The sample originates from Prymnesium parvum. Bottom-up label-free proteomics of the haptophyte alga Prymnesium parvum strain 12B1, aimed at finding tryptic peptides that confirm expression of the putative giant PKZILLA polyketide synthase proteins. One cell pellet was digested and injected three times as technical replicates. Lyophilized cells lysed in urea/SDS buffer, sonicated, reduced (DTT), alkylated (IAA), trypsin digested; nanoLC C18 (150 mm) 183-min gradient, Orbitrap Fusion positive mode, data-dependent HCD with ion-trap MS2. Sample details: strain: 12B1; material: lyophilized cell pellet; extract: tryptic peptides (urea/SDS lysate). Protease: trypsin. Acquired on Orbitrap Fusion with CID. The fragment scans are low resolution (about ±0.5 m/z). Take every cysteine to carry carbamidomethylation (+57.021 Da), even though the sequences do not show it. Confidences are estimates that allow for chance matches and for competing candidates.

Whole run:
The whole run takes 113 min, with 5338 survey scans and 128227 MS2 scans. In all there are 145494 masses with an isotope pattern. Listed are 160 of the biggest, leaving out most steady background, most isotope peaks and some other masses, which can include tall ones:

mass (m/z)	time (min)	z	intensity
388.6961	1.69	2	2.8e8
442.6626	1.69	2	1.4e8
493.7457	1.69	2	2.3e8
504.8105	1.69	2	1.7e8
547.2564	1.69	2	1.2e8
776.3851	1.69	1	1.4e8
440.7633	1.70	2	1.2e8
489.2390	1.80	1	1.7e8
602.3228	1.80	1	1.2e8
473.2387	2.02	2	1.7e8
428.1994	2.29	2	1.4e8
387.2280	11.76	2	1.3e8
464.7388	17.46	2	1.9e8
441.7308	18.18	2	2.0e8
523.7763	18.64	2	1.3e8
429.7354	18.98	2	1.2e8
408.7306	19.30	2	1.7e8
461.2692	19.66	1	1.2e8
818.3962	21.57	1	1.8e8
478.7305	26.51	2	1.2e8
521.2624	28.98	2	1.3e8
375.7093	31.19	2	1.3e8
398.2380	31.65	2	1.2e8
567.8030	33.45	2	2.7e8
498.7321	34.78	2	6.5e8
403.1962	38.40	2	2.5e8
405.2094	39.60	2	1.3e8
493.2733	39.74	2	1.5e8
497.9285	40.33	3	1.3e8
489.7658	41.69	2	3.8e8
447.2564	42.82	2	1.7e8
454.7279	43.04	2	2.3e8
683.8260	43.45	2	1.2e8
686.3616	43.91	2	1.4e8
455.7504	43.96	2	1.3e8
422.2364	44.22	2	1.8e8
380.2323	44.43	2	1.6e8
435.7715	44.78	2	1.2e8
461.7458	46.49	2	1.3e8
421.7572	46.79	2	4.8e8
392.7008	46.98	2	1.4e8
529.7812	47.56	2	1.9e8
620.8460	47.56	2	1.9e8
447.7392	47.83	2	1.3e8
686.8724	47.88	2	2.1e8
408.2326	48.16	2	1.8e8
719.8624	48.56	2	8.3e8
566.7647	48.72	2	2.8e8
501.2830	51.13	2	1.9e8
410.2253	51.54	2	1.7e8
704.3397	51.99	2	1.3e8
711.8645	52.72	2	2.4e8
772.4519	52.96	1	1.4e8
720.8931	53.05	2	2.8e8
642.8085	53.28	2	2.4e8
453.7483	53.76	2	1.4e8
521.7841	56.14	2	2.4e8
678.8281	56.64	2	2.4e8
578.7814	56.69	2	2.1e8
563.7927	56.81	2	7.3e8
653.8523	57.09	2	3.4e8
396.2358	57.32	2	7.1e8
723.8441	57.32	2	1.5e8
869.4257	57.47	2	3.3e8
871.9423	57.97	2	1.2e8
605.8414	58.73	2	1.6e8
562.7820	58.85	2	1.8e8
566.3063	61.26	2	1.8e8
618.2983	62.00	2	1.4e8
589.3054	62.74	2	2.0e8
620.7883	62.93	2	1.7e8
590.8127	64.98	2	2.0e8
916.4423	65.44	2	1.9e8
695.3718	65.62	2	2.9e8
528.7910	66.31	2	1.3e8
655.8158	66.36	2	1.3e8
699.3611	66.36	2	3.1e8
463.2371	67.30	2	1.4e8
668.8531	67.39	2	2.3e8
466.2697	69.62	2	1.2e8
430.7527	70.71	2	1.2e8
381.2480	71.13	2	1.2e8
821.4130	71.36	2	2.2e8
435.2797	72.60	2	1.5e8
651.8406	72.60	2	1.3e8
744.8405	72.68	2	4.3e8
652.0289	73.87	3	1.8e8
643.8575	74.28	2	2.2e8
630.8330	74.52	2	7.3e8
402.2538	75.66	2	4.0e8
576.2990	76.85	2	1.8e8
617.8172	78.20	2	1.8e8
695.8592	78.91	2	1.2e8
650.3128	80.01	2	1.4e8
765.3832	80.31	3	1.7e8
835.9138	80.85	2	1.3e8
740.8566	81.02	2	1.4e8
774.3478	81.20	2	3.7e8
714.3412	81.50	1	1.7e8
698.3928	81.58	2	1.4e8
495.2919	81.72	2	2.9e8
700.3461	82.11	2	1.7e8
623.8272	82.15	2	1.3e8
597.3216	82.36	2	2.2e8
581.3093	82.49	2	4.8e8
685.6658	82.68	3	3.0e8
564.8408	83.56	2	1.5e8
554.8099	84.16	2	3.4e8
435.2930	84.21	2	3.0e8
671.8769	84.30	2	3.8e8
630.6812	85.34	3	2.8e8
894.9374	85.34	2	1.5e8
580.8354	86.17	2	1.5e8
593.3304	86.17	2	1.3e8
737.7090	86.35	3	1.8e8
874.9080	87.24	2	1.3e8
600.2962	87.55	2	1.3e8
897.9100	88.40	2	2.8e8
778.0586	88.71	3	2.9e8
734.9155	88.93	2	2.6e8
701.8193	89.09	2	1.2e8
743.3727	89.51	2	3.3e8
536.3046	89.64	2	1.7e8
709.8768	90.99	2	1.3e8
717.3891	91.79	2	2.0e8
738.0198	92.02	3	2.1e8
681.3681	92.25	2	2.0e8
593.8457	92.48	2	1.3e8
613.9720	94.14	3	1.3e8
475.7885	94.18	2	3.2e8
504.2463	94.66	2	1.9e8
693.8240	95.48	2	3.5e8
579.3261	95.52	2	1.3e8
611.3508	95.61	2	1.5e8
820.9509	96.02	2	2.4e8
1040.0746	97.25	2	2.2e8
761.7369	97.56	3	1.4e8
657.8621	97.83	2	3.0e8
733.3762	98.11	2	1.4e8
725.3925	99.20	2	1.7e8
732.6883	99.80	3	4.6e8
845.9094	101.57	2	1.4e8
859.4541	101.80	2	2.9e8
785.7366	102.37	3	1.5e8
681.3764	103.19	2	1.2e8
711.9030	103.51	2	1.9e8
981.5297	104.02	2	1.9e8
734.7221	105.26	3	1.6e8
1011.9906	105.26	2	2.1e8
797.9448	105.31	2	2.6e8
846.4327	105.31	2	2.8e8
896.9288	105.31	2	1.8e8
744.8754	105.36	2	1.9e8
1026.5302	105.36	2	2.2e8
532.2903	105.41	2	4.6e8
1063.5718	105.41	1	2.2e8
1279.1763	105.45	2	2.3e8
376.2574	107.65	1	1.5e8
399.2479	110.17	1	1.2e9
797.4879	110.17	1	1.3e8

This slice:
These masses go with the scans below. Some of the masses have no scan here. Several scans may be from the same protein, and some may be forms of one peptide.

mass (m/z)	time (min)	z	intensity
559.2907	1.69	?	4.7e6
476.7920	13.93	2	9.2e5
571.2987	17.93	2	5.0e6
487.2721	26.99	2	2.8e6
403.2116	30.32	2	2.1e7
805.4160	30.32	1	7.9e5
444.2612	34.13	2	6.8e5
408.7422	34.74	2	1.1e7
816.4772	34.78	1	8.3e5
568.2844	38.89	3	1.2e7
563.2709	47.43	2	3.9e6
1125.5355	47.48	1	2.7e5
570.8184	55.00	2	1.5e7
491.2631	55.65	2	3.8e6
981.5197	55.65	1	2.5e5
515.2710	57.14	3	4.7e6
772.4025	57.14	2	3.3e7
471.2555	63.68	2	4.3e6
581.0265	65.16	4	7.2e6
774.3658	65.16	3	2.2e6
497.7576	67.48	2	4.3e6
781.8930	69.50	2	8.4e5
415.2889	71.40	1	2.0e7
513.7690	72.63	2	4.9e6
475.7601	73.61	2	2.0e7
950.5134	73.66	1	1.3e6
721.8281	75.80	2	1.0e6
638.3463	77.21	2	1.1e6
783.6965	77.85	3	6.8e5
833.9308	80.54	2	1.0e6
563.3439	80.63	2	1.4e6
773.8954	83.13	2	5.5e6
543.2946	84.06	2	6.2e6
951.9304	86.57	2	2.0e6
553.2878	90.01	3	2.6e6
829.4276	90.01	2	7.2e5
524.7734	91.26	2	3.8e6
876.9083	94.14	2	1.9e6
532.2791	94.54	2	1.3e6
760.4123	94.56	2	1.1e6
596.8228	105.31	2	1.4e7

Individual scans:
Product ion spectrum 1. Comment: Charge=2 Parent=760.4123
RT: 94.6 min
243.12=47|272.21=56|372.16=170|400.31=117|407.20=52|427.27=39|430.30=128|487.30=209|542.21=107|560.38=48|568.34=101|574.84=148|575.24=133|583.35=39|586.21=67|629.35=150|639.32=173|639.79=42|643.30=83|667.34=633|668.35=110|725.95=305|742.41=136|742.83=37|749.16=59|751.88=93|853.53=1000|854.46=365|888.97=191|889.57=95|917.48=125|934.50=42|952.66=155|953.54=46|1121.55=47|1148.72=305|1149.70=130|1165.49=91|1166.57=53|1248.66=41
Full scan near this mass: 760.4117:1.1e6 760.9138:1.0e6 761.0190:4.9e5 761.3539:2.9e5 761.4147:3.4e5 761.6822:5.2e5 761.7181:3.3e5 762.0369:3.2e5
Ion assignments: 272.21 y2 +PR, 400.31 y4 +GA, 586.21 y5 +W, 643.30 y6 +G, 853.53 y8 +PI, 427.27 y8^2, 952.66 y9 +V, 1148.72 y11 +PV, 574.84 y11^2, 243.12 b2 +LE, 372.16 b3 +E, 568.34 b5 +PV, 667.34 b6 +V, 934.50 b9 +PIG, 1248.66 b12 +WGA, 639.32 a6 or y12^2, 668.35 b6 M+1, 854.46 y8 M+1, 953.54 y9 M+1, 1149.70 y11 M+1
Candidate: LEEPVVPIGWGAPR, 0.99

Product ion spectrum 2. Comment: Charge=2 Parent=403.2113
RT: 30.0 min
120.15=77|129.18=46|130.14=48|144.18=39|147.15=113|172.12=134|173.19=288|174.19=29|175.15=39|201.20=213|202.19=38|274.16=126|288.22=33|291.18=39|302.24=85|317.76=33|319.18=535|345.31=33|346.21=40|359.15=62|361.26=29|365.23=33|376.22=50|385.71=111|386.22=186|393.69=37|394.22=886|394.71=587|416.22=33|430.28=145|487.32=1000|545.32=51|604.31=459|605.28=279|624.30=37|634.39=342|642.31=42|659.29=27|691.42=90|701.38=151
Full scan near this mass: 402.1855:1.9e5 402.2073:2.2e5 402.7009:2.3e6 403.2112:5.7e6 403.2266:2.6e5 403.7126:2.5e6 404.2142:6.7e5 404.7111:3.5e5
Ion assignments: 147.15 y1 +K, 430.28 y4 +PSV, 487.32 y5 +G, 634.39 y6 +F, 317.76 y6^2, 691.42 y7 +G, 346.21 y7^2, 172.12 b2 +NG, 319.18 b3 +F, 376.22 b4 +G, 659.29 b7 +PSV, 129.18 y1-18, 130.14 y1-17, 302.24 b3-17, 359.15 b4-17, 642.31 b7-17, 144.18 a2, 291.18 a3, 394.22 precursor-18^2, 120.15 immonium F
Candidate: NGFGPSVK, 0.90

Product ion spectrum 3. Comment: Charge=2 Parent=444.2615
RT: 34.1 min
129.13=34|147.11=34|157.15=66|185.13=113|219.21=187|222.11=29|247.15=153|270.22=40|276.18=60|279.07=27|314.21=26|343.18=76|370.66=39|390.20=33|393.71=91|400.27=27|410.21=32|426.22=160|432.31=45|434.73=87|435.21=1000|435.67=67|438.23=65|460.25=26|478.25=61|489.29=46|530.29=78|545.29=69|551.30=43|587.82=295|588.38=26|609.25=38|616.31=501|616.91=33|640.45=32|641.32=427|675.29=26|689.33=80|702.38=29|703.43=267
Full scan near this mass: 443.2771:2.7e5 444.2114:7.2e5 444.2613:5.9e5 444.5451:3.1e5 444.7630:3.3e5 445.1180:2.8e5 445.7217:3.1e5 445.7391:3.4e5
Ion assignments: 147.11 y1 +K, 276.18 y2 +E, 390.20 y3 +N, 489.29 y4 +V, 703.43 y6 +TL, 185.13 b2 +IA, 129.13 y1-18, 157.15 a2, 435.21 precursor-18^2
Candidate: IATLVNEK, 0.85

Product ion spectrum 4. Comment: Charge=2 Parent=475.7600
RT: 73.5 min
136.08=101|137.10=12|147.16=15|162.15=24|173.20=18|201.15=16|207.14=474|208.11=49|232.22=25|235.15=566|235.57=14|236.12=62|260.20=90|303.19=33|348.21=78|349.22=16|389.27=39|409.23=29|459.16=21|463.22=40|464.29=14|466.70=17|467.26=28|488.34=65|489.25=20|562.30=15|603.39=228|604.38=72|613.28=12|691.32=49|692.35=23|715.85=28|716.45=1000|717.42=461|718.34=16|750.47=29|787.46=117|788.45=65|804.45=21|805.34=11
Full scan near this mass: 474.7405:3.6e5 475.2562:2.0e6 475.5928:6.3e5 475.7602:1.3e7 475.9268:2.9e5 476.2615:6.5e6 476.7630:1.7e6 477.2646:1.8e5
Ion assignments: 147.16 y1 +K, 260.20 y2 +L, 389.27 y3 +E, 488.34 y4 +V, 603.39 y5 +D, 716.45 y6 +L, 787.46 y7 +A, 235.15 b2 +YA, 348.21 b3 +L, 463.22 b4 +D, 562.30 b5 +V, 691.32 b6 +E, 804.45 b7 +L, 207.14 a2, 464.29 b4 M+1, 489.25 y4 M+1, 604.38 y5 M+1, 692.35 b6 M+1, 717.42 y6 M+1, 788.45 y7 M+1, 805.34 b7 M+1
Candidate: YALDVELK, 0.99

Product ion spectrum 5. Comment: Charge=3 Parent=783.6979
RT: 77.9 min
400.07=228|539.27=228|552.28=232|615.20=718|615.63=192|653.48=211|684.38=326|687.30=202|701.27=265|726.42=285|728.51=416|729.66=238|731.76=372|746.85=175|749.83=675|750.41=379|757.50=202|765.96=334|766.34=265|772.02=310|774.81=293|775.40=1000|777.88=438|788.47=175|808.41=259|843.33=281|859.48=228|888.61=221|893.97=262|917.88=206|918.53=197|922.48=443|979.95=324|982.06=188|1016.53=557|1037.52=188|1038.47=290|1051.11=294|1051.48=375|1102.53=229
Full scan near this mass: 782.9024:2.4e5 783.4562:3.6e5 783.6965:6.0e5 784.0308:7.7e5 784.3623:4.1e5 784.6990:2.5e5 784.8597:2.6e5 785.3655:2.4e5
Ion assignments: -
Candidate: unidentified

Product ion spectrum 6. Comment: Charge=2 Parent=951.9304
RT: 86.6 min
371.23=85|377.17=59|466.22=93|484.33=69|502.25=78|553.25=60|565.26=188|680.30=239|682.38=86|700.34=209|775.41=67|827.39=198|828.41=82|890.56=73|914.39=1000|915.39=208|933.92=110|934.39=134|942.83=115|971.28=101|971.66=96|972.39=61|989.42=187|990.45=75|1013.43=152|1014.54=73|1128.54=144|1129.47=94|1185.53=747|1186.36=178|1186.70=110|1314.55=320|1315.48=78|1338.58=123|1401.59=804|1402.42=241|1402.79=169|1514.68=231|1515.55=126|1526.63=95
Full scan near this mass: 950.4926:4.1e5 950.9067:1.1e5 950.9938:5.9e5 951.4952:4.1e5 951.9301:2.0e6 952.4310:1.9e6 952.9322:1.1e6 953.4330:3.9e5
Ion assignments: 377.17 y3 +ETK, 565.26 y5 +GM, 680.30 y6 +D, 827.39 y7 +F, 914.39 y8 +S, 1013.43 y9 +V, 1128.54 y10 +D, 1185.53 y11 +G, 1314.55 y12 +E, 1401.59 y13 +S, 1514.68 y14 +L, 502.25 b5, 775.41 b8 +SEG, 890.56 b9 +D, 989.42 b10 +V, 1338.58 b13 +SFD, 1526.63 b15 +GM, 371.23 b4-18, 484.33 b5-18, 700.34 b7-18, 942.83 precursor-18^2, 828.41 y7 M+1, 915.39 y8 M+1, 990.45 b10 M+1, 1014.54 y9 M+1, 1129.47 y10 M+1, 1186.36 y11 M+1, 1315.48 y12 M+1, 1402.42 y13 M+1, 1515.55 y14 M+1
Candidate: TTSVLSEGDVSFDGMETK, 0.99

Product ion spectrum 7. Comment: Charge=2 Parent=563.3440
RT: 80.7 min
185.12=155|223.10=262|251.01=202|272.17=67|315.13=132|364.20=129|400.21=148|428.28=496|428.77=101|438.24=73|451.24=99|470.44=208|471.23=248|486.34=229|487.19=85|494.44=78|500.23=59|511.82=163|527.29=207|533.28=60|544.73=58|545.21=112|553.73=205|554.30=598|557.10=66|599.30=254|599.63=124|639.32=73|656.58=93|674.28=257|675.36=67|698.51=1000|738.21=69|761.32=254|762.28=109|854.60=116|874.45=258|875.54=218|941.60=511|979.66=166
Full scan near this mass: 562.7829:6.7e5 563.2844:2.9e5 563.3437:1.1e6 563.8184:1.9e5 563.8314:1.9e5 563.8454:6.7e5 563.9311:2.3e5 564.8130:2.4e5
Ion assignments: 470.44 y4, 599.30 y5 +E, 698.51 y6 +V, 854.60 y8 +GV, 941.60 y9 +S, 185.12 b2 +AI, 272.17 b3 +S, 428.28 b5 +GV, 527.29 b6 +V, 979.66 b10, 639.32 b7-17, 554.30 precursor-18^2
Candidate: AISGVVEPLLK, 0.99

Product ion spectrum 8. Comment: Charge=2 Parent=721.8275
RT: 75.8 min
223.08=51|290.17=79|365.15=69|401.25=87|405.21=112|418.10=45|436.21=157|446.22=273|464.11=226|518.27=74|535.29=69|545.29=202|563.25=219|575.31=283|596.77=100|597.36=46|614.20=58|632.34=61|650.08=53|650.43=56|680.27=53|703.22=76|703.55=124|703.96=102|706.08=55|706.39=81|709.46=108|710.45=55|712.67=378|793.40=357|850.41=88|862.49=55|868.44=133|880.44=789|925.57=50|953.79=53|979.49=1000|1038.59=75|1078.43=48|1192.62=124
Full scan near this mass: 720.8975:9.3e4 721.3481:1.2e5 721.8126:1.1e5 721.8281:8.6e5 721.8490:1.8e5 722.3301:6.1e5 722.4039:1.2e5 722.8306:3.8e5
Ion assignments: 405.21 y3 +DDR, 518.27 y4 +L, 575.31 y5 +G, 706.39 y6 +M, 793.40 y7 +S, 880.44 y8 +S, 979.49 y9 +V, 1078.43 y10 +V, 1192.62 y12 +GG, 596.77 y12^2, 365.15 b4, 464.11 b5 +V, 563.25 b6 +V, 650.43 b7 +S, 868.44 b9 +SM, 925.57 b10 +G, 1038.59 b11 +L, 862.49 y8-18, 446.22 b5-18, 545.29 b6-18, 632.34 b7-18, 850.41 b9-18, 223.08 a2, 436.21 a5, 535.29 a6, 709.46 a8, 712.67 precursor-18^2
Candidate: SYGGVVSSMGLDDR, 0.99

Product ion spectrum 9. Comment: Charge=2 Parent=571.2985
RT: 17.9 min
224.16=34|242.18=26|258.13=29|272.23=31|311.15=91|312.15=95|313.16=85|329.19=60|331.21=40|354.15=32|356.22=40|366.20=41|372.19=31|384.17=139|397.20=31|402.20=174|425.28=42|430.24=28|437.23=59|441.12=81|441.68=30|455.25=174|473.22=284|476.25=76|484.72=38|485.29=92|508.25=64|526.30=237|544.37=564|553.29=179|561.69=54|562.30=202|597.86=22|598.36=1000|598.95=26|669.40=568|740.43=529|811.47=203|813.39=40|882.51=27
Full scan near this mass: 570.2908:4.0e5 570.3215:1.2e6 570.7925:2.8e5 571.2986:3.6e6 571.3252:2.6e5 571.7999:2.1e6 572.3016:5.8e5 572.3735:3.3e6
Ion assignments: 272.23 y2 +PR, 329.19 y3 +G, 430.24 y4 +T, 598.36 y6 +PA, 669.40 y7 +A, 740.43 y8 +A, 811.47 y9 +A, 882.51 y10 +A, 441.68 y10^2, 485.29 y11^2 +S, 331.21 b4, 402.20 b5 +A, 473.22 b6 +A, 544.37 b7 +A, 813.39 b10 +PAT, 311.15 y3-18, 312.15 y3-17, 242.18 b3-18, 384.17 b5-18, 455.25 b6-18, 526.30 b7-18, 562.30 precursor-18^2
Candidate: ATSAAAAPATGPR, 0.99

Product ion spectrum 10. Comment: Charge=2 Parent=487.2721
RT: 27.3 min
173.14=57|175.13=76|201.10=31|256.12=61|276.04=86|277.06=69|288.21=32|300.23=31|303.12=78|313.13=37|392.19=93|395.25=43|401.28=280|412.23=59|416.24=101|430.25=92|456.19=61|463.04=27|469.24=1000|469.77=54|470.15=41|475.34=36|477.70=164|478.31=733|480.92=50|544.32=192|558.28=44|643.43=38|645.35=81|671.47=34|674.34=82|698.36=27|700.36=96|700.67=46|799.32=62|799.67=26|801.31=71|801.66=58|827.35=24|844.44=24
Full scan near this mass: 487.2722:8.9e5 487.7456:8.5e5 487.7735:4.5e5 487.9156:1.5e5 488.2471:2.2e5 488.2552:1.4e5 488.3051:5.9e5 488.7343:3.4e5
Ion assignments: 175.13 y1 +R, 416.24 y3 +LQ, 544.32 y4 +Q, 700.36 y6 +GV, 801.31 y7 +T, 401.28 y7^2, 173.14 b2 +AT, 430.25 b5 +TGV, 558.28 b6 +Q, 671.47 b7 +L, 799.32 b8 +Q, 392.19 y7-18^2, 256.12 b3-18, 313.13 b4-18, 412.23 b5-18, 478.31 precursor-18^2
Candidate: ATTGVQLQR, 0.99

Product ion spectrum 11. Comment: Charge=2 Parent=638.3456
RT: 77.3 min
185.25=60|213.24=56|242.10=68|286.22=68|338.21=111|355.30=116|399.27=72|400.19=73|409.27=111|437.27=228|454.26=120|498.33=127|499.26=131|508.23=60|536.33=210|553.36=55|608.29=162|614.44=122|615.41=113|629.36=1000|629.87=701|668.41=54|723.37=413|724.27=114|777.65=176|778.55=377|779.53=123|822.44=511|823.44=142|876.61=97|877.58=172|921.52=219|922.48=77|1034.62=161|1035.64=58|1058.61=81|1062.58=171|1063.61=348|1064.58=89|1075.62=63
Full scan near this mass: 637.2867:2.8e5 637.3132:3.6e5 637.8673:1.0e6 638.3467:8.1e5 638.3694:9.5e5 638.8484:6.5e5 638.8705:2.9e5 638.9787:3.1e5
Ion assignments: 608.29 y6, 723.37 y7 +D, 822.44 y8 +V, 921.52 y9 +V, 1034.62 y10 +L, 242.10 b2 +QL, 355.30 b3 +L, 454.26 b4 +V, 553.36 b5 +V, 668.41 b6 +D, 338.21 b3-17, 437.27 b4-17, 536.33 b5-17, 629.36 precursor-18^2, 724.27 y7 M+1, 823.44 y8 M+1, 922.48 y9 M+1, 1035.64 y10 M+1
Candidate: QLLVVDPYGSGK, 0.90

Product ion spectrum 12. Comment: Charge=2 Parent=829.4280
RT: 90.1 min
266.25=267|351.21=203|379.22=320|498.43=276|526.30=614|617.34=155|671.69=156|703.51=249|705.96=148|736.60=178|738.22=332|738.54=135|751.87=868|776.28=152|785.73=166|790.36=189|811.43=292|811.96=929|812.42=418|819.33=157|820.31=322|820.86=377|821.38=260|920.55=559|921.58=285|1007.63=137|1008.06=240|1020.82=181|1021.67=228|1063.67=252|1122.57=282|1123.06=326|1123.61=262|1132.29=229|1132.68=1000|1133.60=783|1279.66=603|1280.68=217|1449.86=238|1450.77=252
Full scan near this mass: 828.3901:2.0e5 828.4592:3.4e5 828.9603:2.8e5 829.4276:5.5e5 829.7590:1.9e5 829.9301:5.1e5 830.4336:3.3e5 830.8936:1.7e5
Ion assignments: 920.55 y8, 1132.68 y10 +PD, 1279.66 y11 +F, 1449.86 y13 +GL, 266.25 b3 +AHG, 379.22 b4 +L, 526.30 b5 +F, 738.22 b7 +PD, 1063.67 b10 +PEV, 351.21 a4, 498.43 a5, 820.86 precursor-18^2, 921.58 y8 M+1, 1133.60 y10 M+1, 1280.68 y11 M+1, 1450.77 y13 M+1
Candidate: AHGLFPDPEVALTYK, 0.90

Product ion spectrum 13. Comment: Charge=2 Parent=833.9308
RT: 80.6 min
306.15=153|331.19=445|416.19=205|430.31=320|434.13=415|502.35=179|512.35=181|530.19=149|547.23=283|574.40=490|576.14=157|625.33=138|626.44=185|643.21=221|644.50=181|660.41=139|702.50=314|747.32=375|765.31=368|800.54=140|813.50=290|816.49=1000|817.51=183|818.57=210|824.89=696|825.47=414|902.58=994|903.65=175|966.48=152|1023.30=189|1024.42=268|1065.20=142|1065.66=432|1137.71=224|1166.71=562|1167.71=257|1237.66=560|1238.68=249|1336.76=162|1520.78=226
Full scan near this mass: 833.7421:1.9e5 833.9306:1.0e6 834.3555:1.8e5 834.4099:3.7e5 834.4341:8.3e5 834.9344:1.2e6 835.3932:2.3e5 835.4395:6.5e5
Ion assignments: 331.19 y3 +LAK, 574.40 y6 +GSV, 702.50 y7 +Q, 416.19 y8^2 +E, 902.58 y9 +A, 1065.66 y10 +Y, 1166.71 y11 +T, 1237.66 y12 +A, 765.31 b8, 1336.76 b14, 1520.78 b16 +LA, 813.50 y8-18, 818.57 b9-18, 430.31 b5 or y4, 824.89 precursor-18^2, 903.65 y9 M+1, 1167.71 y11 M+1, 1238.68 y12 M+1
Candidate: AASSLATYAEQGSVLAK, 0.99

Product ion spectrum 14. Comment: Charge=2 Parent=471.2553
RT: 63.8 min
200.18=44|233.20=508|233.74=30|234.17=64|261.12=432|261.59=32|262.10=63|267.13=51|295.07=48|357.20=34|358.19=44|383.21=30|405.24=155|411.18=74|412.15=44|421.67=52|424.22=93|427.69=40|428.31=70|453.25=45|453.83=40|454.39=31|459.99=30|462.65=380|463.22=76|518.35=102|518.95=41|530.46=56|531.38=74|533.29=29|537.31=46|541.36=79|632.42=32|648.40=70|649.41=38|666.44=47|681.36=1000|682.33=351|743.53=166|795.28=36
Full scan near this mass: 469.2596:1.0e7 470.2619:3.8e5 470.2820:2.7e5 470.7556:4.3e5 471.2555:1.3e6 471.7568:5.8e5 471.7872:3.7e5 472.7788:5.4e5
Ion assignments: 405.24 y3 +TER, 518.35 y4 +I, 681.36 y5 +Y, 261.12 b2 +FI, 424.22 b3 +Y, 537.31 b4 +I, 233.20 a2, 462.65 precursor-18^2, 682.33 y5 M+1
Candidate: FIYITER, 0.75

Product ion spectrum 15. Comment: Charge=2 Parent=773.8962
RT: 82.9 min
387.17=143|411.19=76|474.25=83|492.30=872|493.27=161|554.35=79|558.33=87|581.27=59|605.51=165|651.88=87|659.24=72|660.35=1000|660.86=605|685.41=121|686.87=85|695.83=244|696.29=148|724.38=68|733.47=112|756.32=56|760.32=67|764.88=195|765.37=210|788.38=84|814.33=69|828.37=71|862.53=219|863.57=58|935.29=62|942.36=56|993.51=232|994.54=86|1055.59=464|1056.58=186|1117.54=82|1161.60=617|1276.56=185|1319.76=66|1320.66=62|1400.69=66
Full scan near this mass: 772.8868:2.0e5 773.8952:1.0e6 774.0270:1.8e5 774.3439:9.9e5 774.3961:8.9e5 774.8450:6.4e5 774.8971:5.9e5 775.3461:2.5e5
Ion assignments: 492.30 y4, 605.51 y5 +L, 733.47 y6 +Q, 862.53 y7 +E, 993.51 y8 +M, 1319.76 y11 +PTQ, 660.35 y11^2, 695.83 y12^2 +A, 724.38 y13^2 +G, 554.35 b6, 685.41 b7 +M, 814.33 b8 +E, 942.36 b9 +Q, 1055.59 b10 +L, 1400.69 b13 +PTF, 474.25 y4-18, 686.87 y12-18^2, 764.88 precursor-18^2, 493.27 y4 M+1, 863.57 y7 M+1, 994.54 y8 M+1, 1056.58 b10 M+1, 1320.66 y11 M+1
Candidate: VGAPTQMEQLPTFK, 0.99

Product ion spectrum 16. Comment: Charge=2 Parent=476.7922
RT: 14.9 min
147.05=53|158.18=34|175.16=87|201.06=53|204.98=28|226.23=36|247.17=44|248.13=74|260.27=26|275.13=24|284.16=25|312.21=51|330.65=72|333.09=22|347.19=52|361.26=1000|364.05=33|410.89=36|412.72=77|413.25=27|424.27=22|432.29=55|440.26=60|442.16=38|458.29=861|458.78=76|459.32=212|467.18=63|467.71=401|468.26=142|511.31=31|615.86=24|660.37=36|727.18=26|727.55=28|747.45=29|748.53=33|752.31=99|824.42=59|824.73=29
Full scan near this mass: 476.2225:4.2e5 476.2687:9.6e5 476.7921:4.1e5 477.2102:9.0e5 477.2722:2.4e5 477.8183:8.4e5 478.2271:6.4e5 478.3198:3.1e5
Ion assignments: 147.05 y1 +K, 248.13 y2 +T, 442.16 y4 +PP, 824.42 y8, 412.72 y8^2, 226.23 b2 +KP, 511.31 b5 +SVV, 424.27 y4-18, 467.71 precursor-18^2
Candidate: KPSVVPPTK, 0.99

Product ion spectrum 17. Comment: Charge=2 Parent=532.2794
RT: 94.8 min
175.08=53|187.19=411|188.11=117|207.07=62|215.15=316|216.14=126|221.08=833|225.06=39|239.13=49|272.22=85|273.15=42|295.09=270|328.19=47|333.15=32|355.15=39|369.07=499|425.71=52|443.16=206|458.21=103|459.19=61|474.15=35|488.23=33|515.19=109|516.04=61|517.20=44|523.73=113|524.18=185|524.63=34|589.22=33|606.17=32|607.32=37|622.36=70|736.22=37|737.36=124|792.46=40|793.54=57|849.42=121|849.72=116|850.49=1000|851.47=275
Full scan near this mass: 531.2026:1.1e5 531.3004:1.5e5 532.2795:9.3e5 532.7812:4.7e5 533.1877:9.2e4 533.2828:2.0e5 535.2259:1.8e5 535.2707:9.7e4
Ion assignments: 175.08 y1 +R, 272.22 y2 +P, 458.21 y3 +W, 736.22 y5 +DY, 369.07 y5^2, 849.42 y6 +L, 215.15 b2 +TI, 328.19 b3 +L, 443.16 b4 +D, 606.17 b5 +Y, 792.46 b6 +W, 187.19 a2
Candidate: TILDYWPR, 0.99

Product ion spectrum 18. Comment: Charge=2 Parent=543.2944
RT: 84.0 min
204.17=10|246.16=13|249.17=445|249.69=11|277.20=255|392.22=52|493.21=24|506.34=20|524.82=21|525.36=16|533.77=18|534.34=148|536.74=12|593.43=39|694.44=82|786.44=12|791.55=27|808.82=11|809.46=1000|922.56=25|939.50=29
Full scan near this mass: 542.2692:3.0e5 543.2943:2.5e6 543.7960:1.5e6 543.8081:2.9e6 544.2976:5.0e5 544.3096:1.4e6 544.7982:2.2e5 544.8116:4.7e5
Ion assignments: 246.16 y2 +VK, 593.43 y5 +SFL, 694.44 y6 +T, 809.46 y7 +D, 922.56 y8 +I, 277.20 b2 +YI, 392.22 b3 +D, 493.21 b4 +T, 939.50 b8, 791.55 y7-18, 249.17 a2, 534.34 precursor-18^2
Candidate: YIDTSFLVK, 0.99

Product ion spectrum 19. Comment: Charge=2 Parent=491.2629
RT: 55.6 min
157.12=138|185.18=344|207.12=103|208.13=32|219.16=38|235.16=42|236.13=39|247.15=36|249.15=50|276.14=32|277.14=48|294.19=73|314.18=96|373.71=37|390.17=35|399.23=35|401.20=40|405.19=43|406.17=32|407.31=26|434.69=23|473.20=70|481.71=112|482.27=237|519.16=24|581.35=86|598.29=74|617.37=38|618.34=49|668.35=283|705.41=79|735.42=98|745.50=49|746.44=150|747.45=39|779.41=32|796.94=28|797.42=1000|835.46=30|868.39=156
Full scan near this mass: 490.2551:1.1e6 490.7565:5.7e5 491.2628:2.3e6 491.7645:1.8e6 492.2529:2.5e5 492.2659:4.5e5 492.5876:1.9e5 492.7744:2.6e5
Ion assignments: 294.19 y2 +FK, 407.31 y3 +L, 581.35 y5 +SS, 668.35 y6 +S, 797.42 y7 +E, 399.23 y7^2, 868.39 y8 +A, 434.69 y8^2, 185.18 b2 +LA, 314.18 b3 +E, 401.20 b4 +S, 835.46 b8, 276.14 y2-18, 277.14 y2-17, 779.41 y7-18, 157.12 a2, 482.27 precursor-18^2
Candidate: LAESSSLFK, 0.99

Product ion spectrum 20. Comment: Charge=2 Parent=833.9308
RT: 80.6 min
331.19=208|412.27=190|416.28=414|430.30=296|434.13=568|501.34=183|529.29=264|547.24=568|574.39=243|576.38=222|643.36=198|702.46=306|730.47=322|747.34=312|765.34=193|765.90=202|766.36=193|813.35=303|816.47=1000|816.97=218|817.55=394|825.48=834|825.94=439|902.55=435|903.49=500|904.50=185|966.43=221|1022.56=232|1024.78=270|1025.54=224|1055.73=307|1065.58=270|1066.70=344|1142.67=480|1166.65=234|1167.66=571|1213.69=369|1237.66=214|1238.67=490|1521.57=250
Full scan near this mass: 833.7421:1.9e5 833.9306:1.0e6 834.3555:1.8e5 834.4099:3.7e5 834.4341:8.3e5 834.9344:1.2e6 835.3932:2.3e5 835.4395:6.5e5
Same precursor as scan 13 and at about the same time. Recurring here: that scan's y3, y6, y7, y8^2, y9, y10, y11 and y12.
Ion assignments: 331.19 y3 +LAK, 574.39 y6 +GSV, 702.46 y7 +Q, 416.28 y8^2 +E, 902.55 y9 +A, 1065.58 y10 +Y, 1166.65 y11 +T, 1237.66 y12 +A, 501.34 b6, 765.34 b8 +TY, 412.27 b5-18, 747.34 b8-18, 430.30 b5 or y4
Candidate: AASSLATYAEQGSVLAK, 0.99

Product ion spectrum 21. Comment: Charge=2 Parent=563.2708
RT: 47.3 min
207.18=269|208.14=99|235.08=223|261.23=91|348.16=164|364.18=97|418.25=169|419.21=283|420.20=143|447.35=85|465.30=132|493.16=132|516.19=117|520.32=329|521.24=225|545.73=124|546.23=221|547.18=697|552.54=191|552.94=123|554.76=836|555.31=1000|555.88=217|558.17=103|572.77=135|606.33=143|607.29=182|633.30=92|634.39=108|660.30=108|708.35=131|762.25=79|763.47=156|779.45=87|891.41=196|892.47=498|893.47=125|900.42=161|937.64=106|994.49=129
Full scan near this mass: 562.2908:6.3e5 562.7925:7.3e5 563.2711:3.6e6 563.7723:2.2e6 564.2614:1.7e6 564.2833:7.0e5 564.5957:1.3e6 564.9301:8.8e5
Ion assignments: 261.23 y2 +NK, 348.16 y3 +S, 419.21 y4 +A, 520.32 y5 +T, 633.30 y6 +L, 762.25 y7 +E, 891.41 y8 +E, 235.08 b2 +SF, 364.18 b3 +E, 493.16 b4 +E, 606.33 b5 +L, 207.18 a2
Candidate: SFEELTASNK, 0.99

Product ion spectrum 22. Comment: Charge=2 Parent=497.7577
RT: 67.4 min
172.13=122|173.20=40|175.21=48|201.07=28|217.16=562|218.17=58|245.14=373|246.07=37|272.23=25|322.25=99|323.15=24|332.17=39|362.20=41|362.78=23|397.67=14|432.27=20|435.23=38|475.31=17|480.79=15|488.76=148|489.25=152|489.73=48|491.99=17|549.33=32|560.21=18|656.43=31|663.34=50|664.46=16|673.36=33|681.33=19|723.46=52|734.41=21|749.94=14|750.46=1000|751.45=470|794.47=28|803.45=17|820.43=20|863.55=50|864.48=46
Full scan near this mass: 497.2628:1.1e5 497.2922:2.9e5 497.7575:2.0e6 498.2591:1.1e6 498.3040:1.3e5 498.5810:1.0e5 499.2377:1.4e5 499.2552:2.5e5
Ion assignments: 175.21 y1 +R, 322.25 y2 +F, 435.23 y3 +L, 549.33 y4 +N, 663.34 y5 +N, 750.46 y6 +S, 863.55 y7 +I, 245.14 b2 +MI, 332.17 b3 +S, 673.36 b6 +NNL, 820.43 b7 +F, 656.43 b6-17, 217.16 a2, 488.76 precursor-18^2, 664.46 y5 M+1, 751.45 y6 M+1
Candidate: MISNNLFR, 0.99

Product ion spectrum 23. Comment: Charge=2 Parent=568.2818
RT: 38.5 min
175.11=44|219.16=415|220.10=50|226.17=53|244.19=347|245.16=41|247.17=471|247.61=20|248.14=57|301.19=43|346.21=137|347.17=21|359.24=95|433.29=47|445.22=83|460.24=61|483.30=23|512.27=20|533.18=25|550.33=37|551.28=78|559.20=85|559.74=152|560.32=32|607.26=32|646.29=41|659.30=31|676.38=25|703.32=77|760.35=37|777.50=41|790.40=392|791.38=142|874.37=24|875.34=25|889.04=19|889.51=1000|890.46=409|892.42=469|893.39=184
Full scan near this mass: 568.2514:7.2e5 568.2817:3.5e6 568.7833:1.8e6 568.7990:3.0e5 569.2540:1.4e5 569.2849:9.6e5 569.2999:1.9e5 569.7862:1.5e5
Ion assignments: 244.19 y2 +PK, 359.24 y3 +D, 460.24 y4 +T, 703.32 y6 +NE, 790.40 y7 +S, 889.51 y8 +V, 445.22 y8^2, 247.17 b2 +FV, 346.21 b3 +V, 433.29 b4 +S, 676.38 b6 +NE, 777.50 b7 +T, 892.42 b8 +D, 226.17 y2-18, 659.30 b6-17, 760.35 b7-17, 874.37 b8-18, 875.34 b8-17, 219.16 a2, 559.20 precursor-18^2, 791.38 y7 M+1, 890.46 y8 M+1, 893.39 b8 M+1
Candidate: FVVSNETDPK, 0.99

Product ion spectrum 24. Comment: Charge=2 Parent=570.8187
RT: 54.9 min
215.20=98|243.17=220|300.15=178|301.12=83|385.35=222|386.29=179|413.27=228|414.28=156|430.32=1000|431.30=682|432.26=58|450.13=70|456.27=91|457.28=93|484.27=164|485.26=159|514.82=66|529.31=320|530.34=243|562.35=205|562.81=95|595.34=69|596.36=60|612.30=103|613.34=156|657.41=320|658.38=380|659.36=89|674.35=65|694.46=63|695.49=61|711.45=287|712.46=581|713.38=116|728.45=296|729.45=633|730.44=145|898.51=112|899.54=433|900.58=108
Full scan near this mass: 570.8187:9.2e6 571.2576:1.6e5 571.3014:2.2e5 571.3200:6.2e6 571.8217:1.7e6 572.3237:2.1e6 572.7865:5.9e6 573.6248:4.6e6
Ion assignments: 430.32 y4, 529.31 y5 +V, 657.41 y6 +Q, 728.45 y7 +A, 898.51 y9 +GL, 450.13 y9^2, 243.17 b2 +LE, 300.15 b3 +G, 413.27 b4 +L, 484.27 b5 +A, 612.30 b6 +Q, 711.45 b7 +V, 595.34 b6-17, 694.46 b7-17, 215.20 a2, 385.35 a4, 456.27 a5
Candidate: LEGLAQVPASR, 0.99

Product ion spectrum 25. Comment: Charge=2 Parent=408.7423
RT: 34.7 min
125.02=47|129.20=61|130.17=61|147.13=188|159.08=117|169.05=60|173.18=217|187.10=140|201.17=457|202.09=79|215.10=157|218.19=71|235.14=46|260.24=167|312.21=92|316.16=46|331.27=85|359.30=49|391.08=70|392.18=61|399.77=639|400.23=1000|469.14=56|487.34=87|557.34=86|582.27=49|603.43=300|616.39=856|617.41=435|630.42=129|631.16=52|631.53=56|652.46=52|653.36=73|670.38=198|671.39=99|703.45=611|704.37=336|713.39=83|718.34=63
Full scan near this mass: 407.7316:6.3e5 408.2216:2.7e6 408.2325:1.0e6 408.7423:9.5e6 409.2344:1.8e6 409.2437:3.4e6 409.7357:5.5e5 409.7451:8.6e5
Ion assignments: 147.13 y1 +K, 260.24 y2 +L, 359.30 y3 +V, 487.34 y4 +Q, 616.39 y5 +E, 703.45 y6 +S, 201.17 b2 +LS, 557.34 b5 +EQV, 670.38 b6 +L, 129.20 y1-18, 312.21 b3-18, 652.46 b6-18, 653.36 b6-17, 173.18 a2, 400.23 precursor-18^2, 617.41 y5 M+1, 671.39 b6 M+1, 704.37 y6 M+1
Candidate: LSEQVLK, 0.99

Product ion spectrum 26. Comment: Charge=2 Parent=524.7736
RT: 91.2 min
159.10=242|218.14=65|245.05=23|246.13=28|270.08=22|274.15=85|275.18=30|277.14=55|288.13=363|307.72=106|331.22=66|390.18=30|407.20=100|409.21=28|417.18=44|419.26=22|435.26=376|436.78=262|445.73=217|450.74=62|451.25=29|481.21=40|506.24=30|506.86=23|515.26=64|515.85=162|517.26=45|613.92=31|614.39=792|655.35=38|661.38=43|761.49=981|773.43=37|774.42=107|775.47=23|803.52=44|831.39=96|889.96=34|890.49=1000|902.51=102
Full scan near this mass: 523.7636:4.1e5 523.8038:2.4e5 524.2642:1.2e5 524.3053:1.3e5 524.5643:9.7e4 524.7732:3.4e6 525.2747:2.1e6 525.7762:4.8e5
Ion assignments: 218.14 y2 +AK, 331.22 y3 +L, 517.26 y4 +W, 614.39 y5 +P, 307.72 y5^2, 761.49 y6 +F, 890.49 y7 +E, 445.73 y7^2, 481.21 y8^2 +A, 288.13 b3 +SAE, 435.26 b4 +F, 831.39 b7 +PWL, 902.51 b8 +A, 436.78 y7-18^2, 270.08 b3-18, 417.18 b4-18, 407.20 a4, 515.85 precursor-18^2
Candidate: SAEFPWLAK, 0.99

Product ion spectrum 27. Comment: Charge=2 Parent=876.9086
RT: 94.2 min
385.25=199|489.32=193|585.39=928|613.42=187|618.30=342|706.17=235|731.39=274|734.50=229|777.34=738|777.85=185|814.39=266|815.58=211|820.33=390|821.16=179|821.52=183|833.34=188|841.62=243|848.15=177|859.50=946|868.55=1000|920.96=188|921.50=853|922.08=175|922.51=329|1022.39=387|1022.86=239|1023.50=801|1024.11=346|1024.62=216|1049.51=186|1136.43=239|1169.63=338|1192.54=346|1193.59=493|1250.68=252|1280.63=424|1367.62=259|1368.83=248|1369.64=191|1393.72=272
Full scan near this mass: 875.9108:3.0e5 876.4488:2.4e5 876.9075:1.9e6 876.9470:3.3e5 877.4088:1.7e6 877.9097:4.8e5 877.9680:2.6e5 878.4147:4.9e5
Ion assignments: 489.32 y3 +QWR, 820.33 y6 +DSE, 921.50 y7 +T, 1022.39 y8 +T, 1192.54 y10 +GL, 777.34 y13^2 +WSS, 833.34 y14^2 +I, 731.39 b7, 814.39 b8-18, 618.30 y4 or b6, 821.16 y6 M+1
Candidate: SIWSSGLTTDSEQWR, 0.99

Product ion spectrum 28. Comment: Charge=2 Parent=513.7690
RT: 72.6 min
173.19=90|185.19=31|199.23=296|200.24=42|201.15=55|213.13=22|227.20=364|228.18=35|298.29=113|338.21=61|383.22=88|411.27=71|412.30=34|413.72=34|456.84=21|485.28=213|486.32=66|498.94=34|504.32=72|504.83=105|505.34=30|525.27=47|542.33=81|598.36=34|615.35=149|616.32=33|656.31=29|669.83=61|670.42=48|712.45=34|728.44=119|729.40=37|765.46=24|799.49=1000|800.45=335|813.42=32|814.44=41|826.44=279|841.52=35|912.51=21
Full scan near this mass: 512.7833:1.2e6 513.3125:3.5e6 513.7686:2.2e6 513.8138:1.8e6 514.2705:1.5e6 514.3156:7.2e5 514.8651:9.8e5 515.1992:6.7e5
Ion assignments: 338.21 y2 +YR, 485.28 y3 +F, 598.36 y4 +I, 712.45 y5 +N, 826.44 y6 +N, 413.72 y6^2, 201.15 b2 +SI, 542.33 b5 +NNI, 298.29 b3-17, 411.27 b4-18, 525.27 b5-17, 173.19 a2, 504.83 precursor-18^2, 486.32 y3 M+1
Candidate: SINNIFYR, 0.99

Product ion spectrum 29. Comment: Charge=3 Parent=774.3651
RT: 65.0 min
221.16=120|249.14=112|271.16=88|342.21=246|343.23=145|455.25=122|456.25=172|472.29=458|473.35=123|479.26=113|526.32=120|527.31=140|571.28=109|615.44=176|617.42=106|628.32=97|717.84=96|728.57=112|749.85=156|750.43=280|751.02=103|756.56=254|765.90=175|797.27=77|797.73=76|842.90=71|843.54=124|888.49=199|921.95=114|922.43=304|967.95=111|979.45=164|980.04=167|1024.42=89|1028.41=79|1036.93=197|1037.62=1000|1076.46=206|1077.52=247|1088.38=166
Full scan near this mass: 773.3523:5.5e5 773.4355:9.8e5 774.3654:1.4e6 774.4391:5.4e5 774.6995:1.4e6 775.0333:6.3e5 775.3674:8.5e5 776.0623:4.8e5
Ion assignments: 615.44 y6, 728.57 y7 +I, 888.49 y8 +C, 749.85 y13^2, 842.90 y15^2 +AD, 922.43 y17^2 +GT, 1036.93 y19^2 +DD, 249.14 b2 +TF, 479.26 b4 +DD, 1076.46 b10, 797.27 b14^2, 1024.42 b19^2, 1088.38 b20^2 +Q, 221.16 a2, 979.45 b9 or y18^2
Candidate: TFDDGTADRPYGHCIVAGIQK, 0.99

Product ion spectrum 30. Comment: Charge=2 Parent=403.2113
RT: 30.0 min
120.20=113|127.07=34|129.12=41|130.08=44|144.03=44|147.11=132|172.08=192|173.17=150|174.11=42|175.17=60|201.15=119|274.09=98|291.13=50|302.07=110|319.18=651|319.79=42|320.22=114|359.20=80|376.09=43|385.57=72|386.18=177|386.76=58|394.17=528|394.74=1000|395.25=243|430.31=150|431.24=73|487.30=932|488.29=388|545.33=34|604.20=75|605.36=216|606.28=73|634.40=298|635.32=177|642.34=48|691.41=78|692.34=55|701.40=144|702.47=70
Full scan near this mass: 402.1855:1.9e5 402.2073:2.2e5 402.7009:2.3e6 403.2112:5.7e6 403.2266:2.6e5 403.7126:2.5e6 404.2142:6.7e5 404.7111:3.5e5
The same precursor as scan 2 and at about the same time. Shared peaks include that scan's b2, b3, b4, y1, y4, y5, y6 and y7.
Ion assignments: 147.11 y1 +K, 430.31 y4 +PSV, 487.30 y5 +G, 634.40 y6 +F, 691.41 y7 +G, 172.08 b2 +NG, 319.18 b3 +F, 376.09 b4 +G, 129.12 y1-18, 130.08 y1-17, 302.07 b3-17, 359.20 b4-17, 642.34 b7-17, 144.03 a2, 291.13 a3, 394.17 precursor-18^2, 120.20 immonium F, 488.29 y5 M+1
Candidate: NGFGPSVK, 0.90

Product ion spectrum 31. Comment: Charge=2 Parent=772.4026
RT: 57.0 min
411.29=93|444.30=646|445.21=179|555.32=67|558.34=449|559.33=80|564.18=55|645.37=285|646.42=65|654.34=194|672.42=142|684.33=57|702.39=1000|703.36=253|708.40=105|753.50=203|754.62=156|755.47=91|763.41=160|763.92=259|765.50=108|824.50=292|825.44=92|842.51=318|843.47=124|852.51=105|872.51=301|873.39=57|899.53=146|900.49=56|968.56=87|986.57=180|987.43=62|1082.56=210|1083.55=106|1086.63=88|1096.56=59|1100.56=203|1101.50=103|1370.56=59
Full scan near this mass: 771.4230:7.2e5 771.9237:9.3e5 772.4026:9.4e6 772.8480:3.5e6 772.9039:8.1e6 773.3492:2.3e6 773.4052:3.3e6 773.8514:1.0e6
Ion assignments: 444.30 y4, 558.34 y5 +N, 645.37 y6 +S, 702.39 y7 +G, 872.51 y9 +VA, 1086.63 y11 +DV, 672.42 b7, 842.51 b9 +VA, 899.53 b10 +G, 986.57 b11 +S, 1100.56 b12 +N, 684.33 y7-18, 555.32 b6-18, 654.34 b7-18, 753.50 b8-18, 824.50 b9-18, 968.56 b11-18, 1082.56 b12-18, 763.41 precursor-18^2, 445.21 y4 M+1, 559.33 y5 M+1, 646.42 y6 M+1, 703.36 y7 M+1, 825.44 b9-18 M+1, 843.47 b9 M+1, 873.39 y9 M+1, 900.49 b10 M+1, 987.43 b11 M+1, 1101.50 b12 M+1
Candidate: SVVTADVVAGSNPTAR, 0.90

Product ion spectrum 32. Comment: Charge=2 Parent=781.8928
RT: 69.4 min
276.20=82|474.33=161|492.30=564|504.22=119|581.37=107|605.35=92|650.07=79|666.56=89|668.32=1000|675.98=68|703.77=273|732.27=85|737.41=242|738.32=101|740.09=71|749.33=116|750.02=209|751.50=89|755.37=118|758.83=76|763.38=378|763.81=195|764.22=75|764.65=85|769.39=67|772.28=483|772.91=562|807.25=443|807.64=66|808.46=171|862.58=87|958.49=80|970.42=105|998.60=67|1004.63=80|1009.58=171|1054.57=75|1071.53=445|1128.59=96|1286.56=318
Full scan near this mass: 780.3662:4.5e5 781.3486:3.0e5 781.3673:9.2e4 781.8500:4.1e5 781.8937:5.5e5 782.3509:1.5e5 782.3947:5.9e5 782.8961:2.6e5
Against scan 15, this peptide measures about 15.99 Da heavier. Recurring here: scan 15's y4, y5 and y7. Shifted by that mass, divided by the ion's charge: scan 15's b9 to 958.49, b10 to 1071.53, y8 to 1009.58, y11^2 to 668.32, y12^2 to 703.77.
Ion assignments: 492.30 y4, 605.35 y5 +L, 862.58 y7 +EQ, 1009.58 y8 +M[Oxidation], 668.32 y11^2 +PTQ, 703.77 y12^2 +A, 732.27 y13^2 +G, 958.49 b9, 1071.53 b10 +L, 276.20 y2-18, 474.33 y4-18, 1054.57 b10-17, 772.91 precursor-18^2
Candidate: VGAPTQM[Oxidation]EQLPTFK, 0.99

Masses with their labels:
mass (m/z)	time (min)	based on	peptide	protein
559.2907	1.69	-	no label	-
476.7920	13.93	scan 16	KPSVVPPTK	Serine/threonine protein phosphatase 2A regulatory subunit (A0AB34K0Q9)
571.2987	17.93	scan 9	ATSAAAAPATGPR	Serine/threonine protein phosphatase 2A regulatory subunit (A0AB34K0Q9)
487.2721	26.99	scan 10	ATTGVQLQR	DNA topoisomerase (ATP-hydrolyzing) (A0AB34INT5)
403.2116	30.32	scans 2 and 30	NGFGPSVK	Chlorophyll a-b binding protein, chloroplastic (A0AB34JRV6)
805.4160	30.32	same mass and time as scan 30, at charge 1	NGFGPSVK	Chlorophyll a-b binding protein, chloroplastic (A0AB34JRV6)
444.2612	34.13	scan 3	IATLVNEK	DNA topoisomerase (ATP-hydrolyzing) (A0AB34INT5)
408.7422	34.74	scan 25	LSEQVLK	Serine/threonine protein phosphatase 2A regulatory subunit (A0AB34K0Q9)
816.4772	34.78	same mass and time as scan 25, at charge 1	LSEQVLK	Serine/threonine protein phosphatase 2A regulatory subunit (A0AB34K0Q9)
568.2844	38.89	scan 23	FVVSNETDPK	Serine/threonine protein phosphatase 2A regulatory subunit (A0AB34K0Q9)
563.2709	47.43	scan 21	SFEELTASNK	Serine/threonine protein phosphatase 2A regulatory subunit (A0AB34K0Q9)
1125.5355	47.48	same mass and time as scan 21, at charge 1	SFEELTASNK	Serine/threonine protein phosphatase 2A regulatory subunit (A0AB34K0Q9)
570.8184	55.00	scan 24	LEGLAQVPASR	glucan endo-1,3-beta-D-glucosidase (A0AB34K8Y8)
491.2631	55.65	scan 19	LAESSSLFK	Serine/threonine protein phosphatase 2A regulatory subunit (A0AB34K0Q9)
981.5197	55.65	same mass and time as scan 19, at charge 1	LAESSSLFK	Serine/threonine protein phosphatase 2A regulatory subunit (A0AB34K0Q9)
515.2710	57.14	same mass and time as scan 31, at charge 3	SVVTADVVAGSNPTAR	60S ribosomal protein L27 (A0AB34J9C9)
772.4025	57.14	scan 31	SVVTADVVAGSNPTAR	60S ribosomal protein L27 (A0AB34J9C9)
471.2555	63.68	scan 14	FIYITER (uncertain)	Serine/threonine protein phosphatase 2A regulatory subunit (A0AB34K0Q9), if the peptide is right
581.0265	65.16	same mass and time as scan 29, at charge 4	TFDDGTADRPYGHCIVAGIQK	60S ribosomal protein L27 (A0AB34J9C9)
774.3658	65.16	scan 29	TFDDGTADRPYGHCIVAGIQK	60S ribosomal protein L27 (A0AB34J9C9)
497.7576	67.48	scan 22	MISNNLFR	Serine/threonine protein phosphatase 2A regulatory subunit (A0AB34K0Q9)
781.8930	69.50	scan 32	VGAPTQM[Oxidation]EQLPTFK	Serine/threonine protein phosphatase 2A regulatory subunit (A0AB34K0Q9)
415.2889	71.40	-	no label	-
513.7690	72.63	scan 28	SINNIFYR	Serine/threonine protein phosphatase 2A regulatory subunit (A0AB34K0Q9)
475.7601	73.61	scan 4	YALDVELK	60S ribosomal protein L27 (A0AB34J9C9)
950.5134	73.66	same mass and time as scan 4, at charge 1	YALDVELK	60S ribosomal protein L27 (A0AB34J9C9)
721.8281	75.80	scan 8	SYGGVVSSMGLDDR	glucan endo-1,3-beta-D-glucosidase (A0AB34K8Y8)
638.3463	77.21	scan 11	QLLVVDPYGSGK	glucan endo-1,3-beta-D-glucosidase (A0AB34K8Y8)
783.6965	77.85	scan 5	no label	-
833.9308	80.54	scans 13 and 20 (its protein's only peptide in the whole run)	AASSLATYAEQGSVLAK	Uncharacterized protein (A0AB34IM58) (rests on one peptide)
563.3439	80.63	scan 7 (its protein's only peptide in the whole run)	AISGVVEPLLK	Ribosomal RNA-processing protein 1 homolog (A0AB34JSD1) (rests on one peptide)
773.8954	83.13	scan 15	VGAPTQMEQLPTFK	Serine/threonine protein phosphatase 2A regulatory subunit (A0AB34K0Q9)
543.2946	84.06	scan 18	YIDTSFLVK	Serine/threonine protein phosphatase 2A regulatory subunit (A0AB34K0Q9)
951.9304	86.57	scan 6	TTSVLSEGDVSFDGMETK	Serine/threonine protein phosphatase 2A regulatory subunit (A0AB34K0Q9)
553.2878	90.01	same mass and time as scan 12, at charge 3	AHGLFPDPEVALTYK	Chlorophyll a-b binding protein, chloroplastic (A0AB34JRV6)
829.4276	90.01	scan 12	AHGLFPDPEVALTYK	Chlorophyll a-b binding protein, chloroplastic (A0AB34JRV6)
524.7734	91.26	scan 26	SAEFPWLAK	Chlorophyll a-b binding protein, chloroplastic (A0AB34JRV6)
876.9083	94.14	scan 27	SIWSSGLTTDSEQWR	glucan endo-1,3-beta-D-glucosidase (A0AB34K8Y8)
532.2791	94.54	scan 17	TILDYWPR	Serine/threonine protein phosphatase 2A regulatory subunit (A0AB34K0Q9)
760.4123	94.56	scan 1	LEEPVVPIGWGAPR	glucan endo-1,3-beta-D-glucosidase (A0AB34K8Y8)
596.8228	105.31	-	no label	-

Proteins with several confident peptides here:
- Scans 1, 8, 11, 24 and 27: 5 peptides of glucan endo-1,3-beta-D-glucosidase (AB1Y20_000769, A0AB34K8Y8). These scans cover residues 50-60, 583-596, 617-628, 677-690 and 884-898 of its 1029 residues.
- Scans 2, 12, 26 and 30: 3 peptides of Chlorophyll a-b binding protein, chloroplastic (AB1Y20_019257, A0AB34JRV6). These scans cover residues 44-60 and 84-98 of its 212 residues.
- Scans 3 and 10: 2 peptides of DNA topoisomerase (ATP-hydrolyzing) (AB1Y20_011165, A0AB34INT5). These scans cover residues 310-317 and 830-838 of its 867 residues.
- Scans 4, 29 and 31: 3 peptides of 60S ribosomal protein L27 (AB1Y20_004269, A0AB34J9C9). These scans cover residues 35-55 and 92-115 of its 148 residues.
- Scans 6, 9, 15, 16, 17, 18, 19, 21, 22, 23, 25, 28 and 32: 12 peptides of Serine/threonine protein phosphatase 2A regulatory subunit (AB1Y20_015384, A0AB34K0Q9). These scans cover residues 18-39, 70-83, 147-154, 193-202, 207-215, 252-259, 330-344, 485-493 and 512-539 of its 556 residues. Scan 14 may belong here too.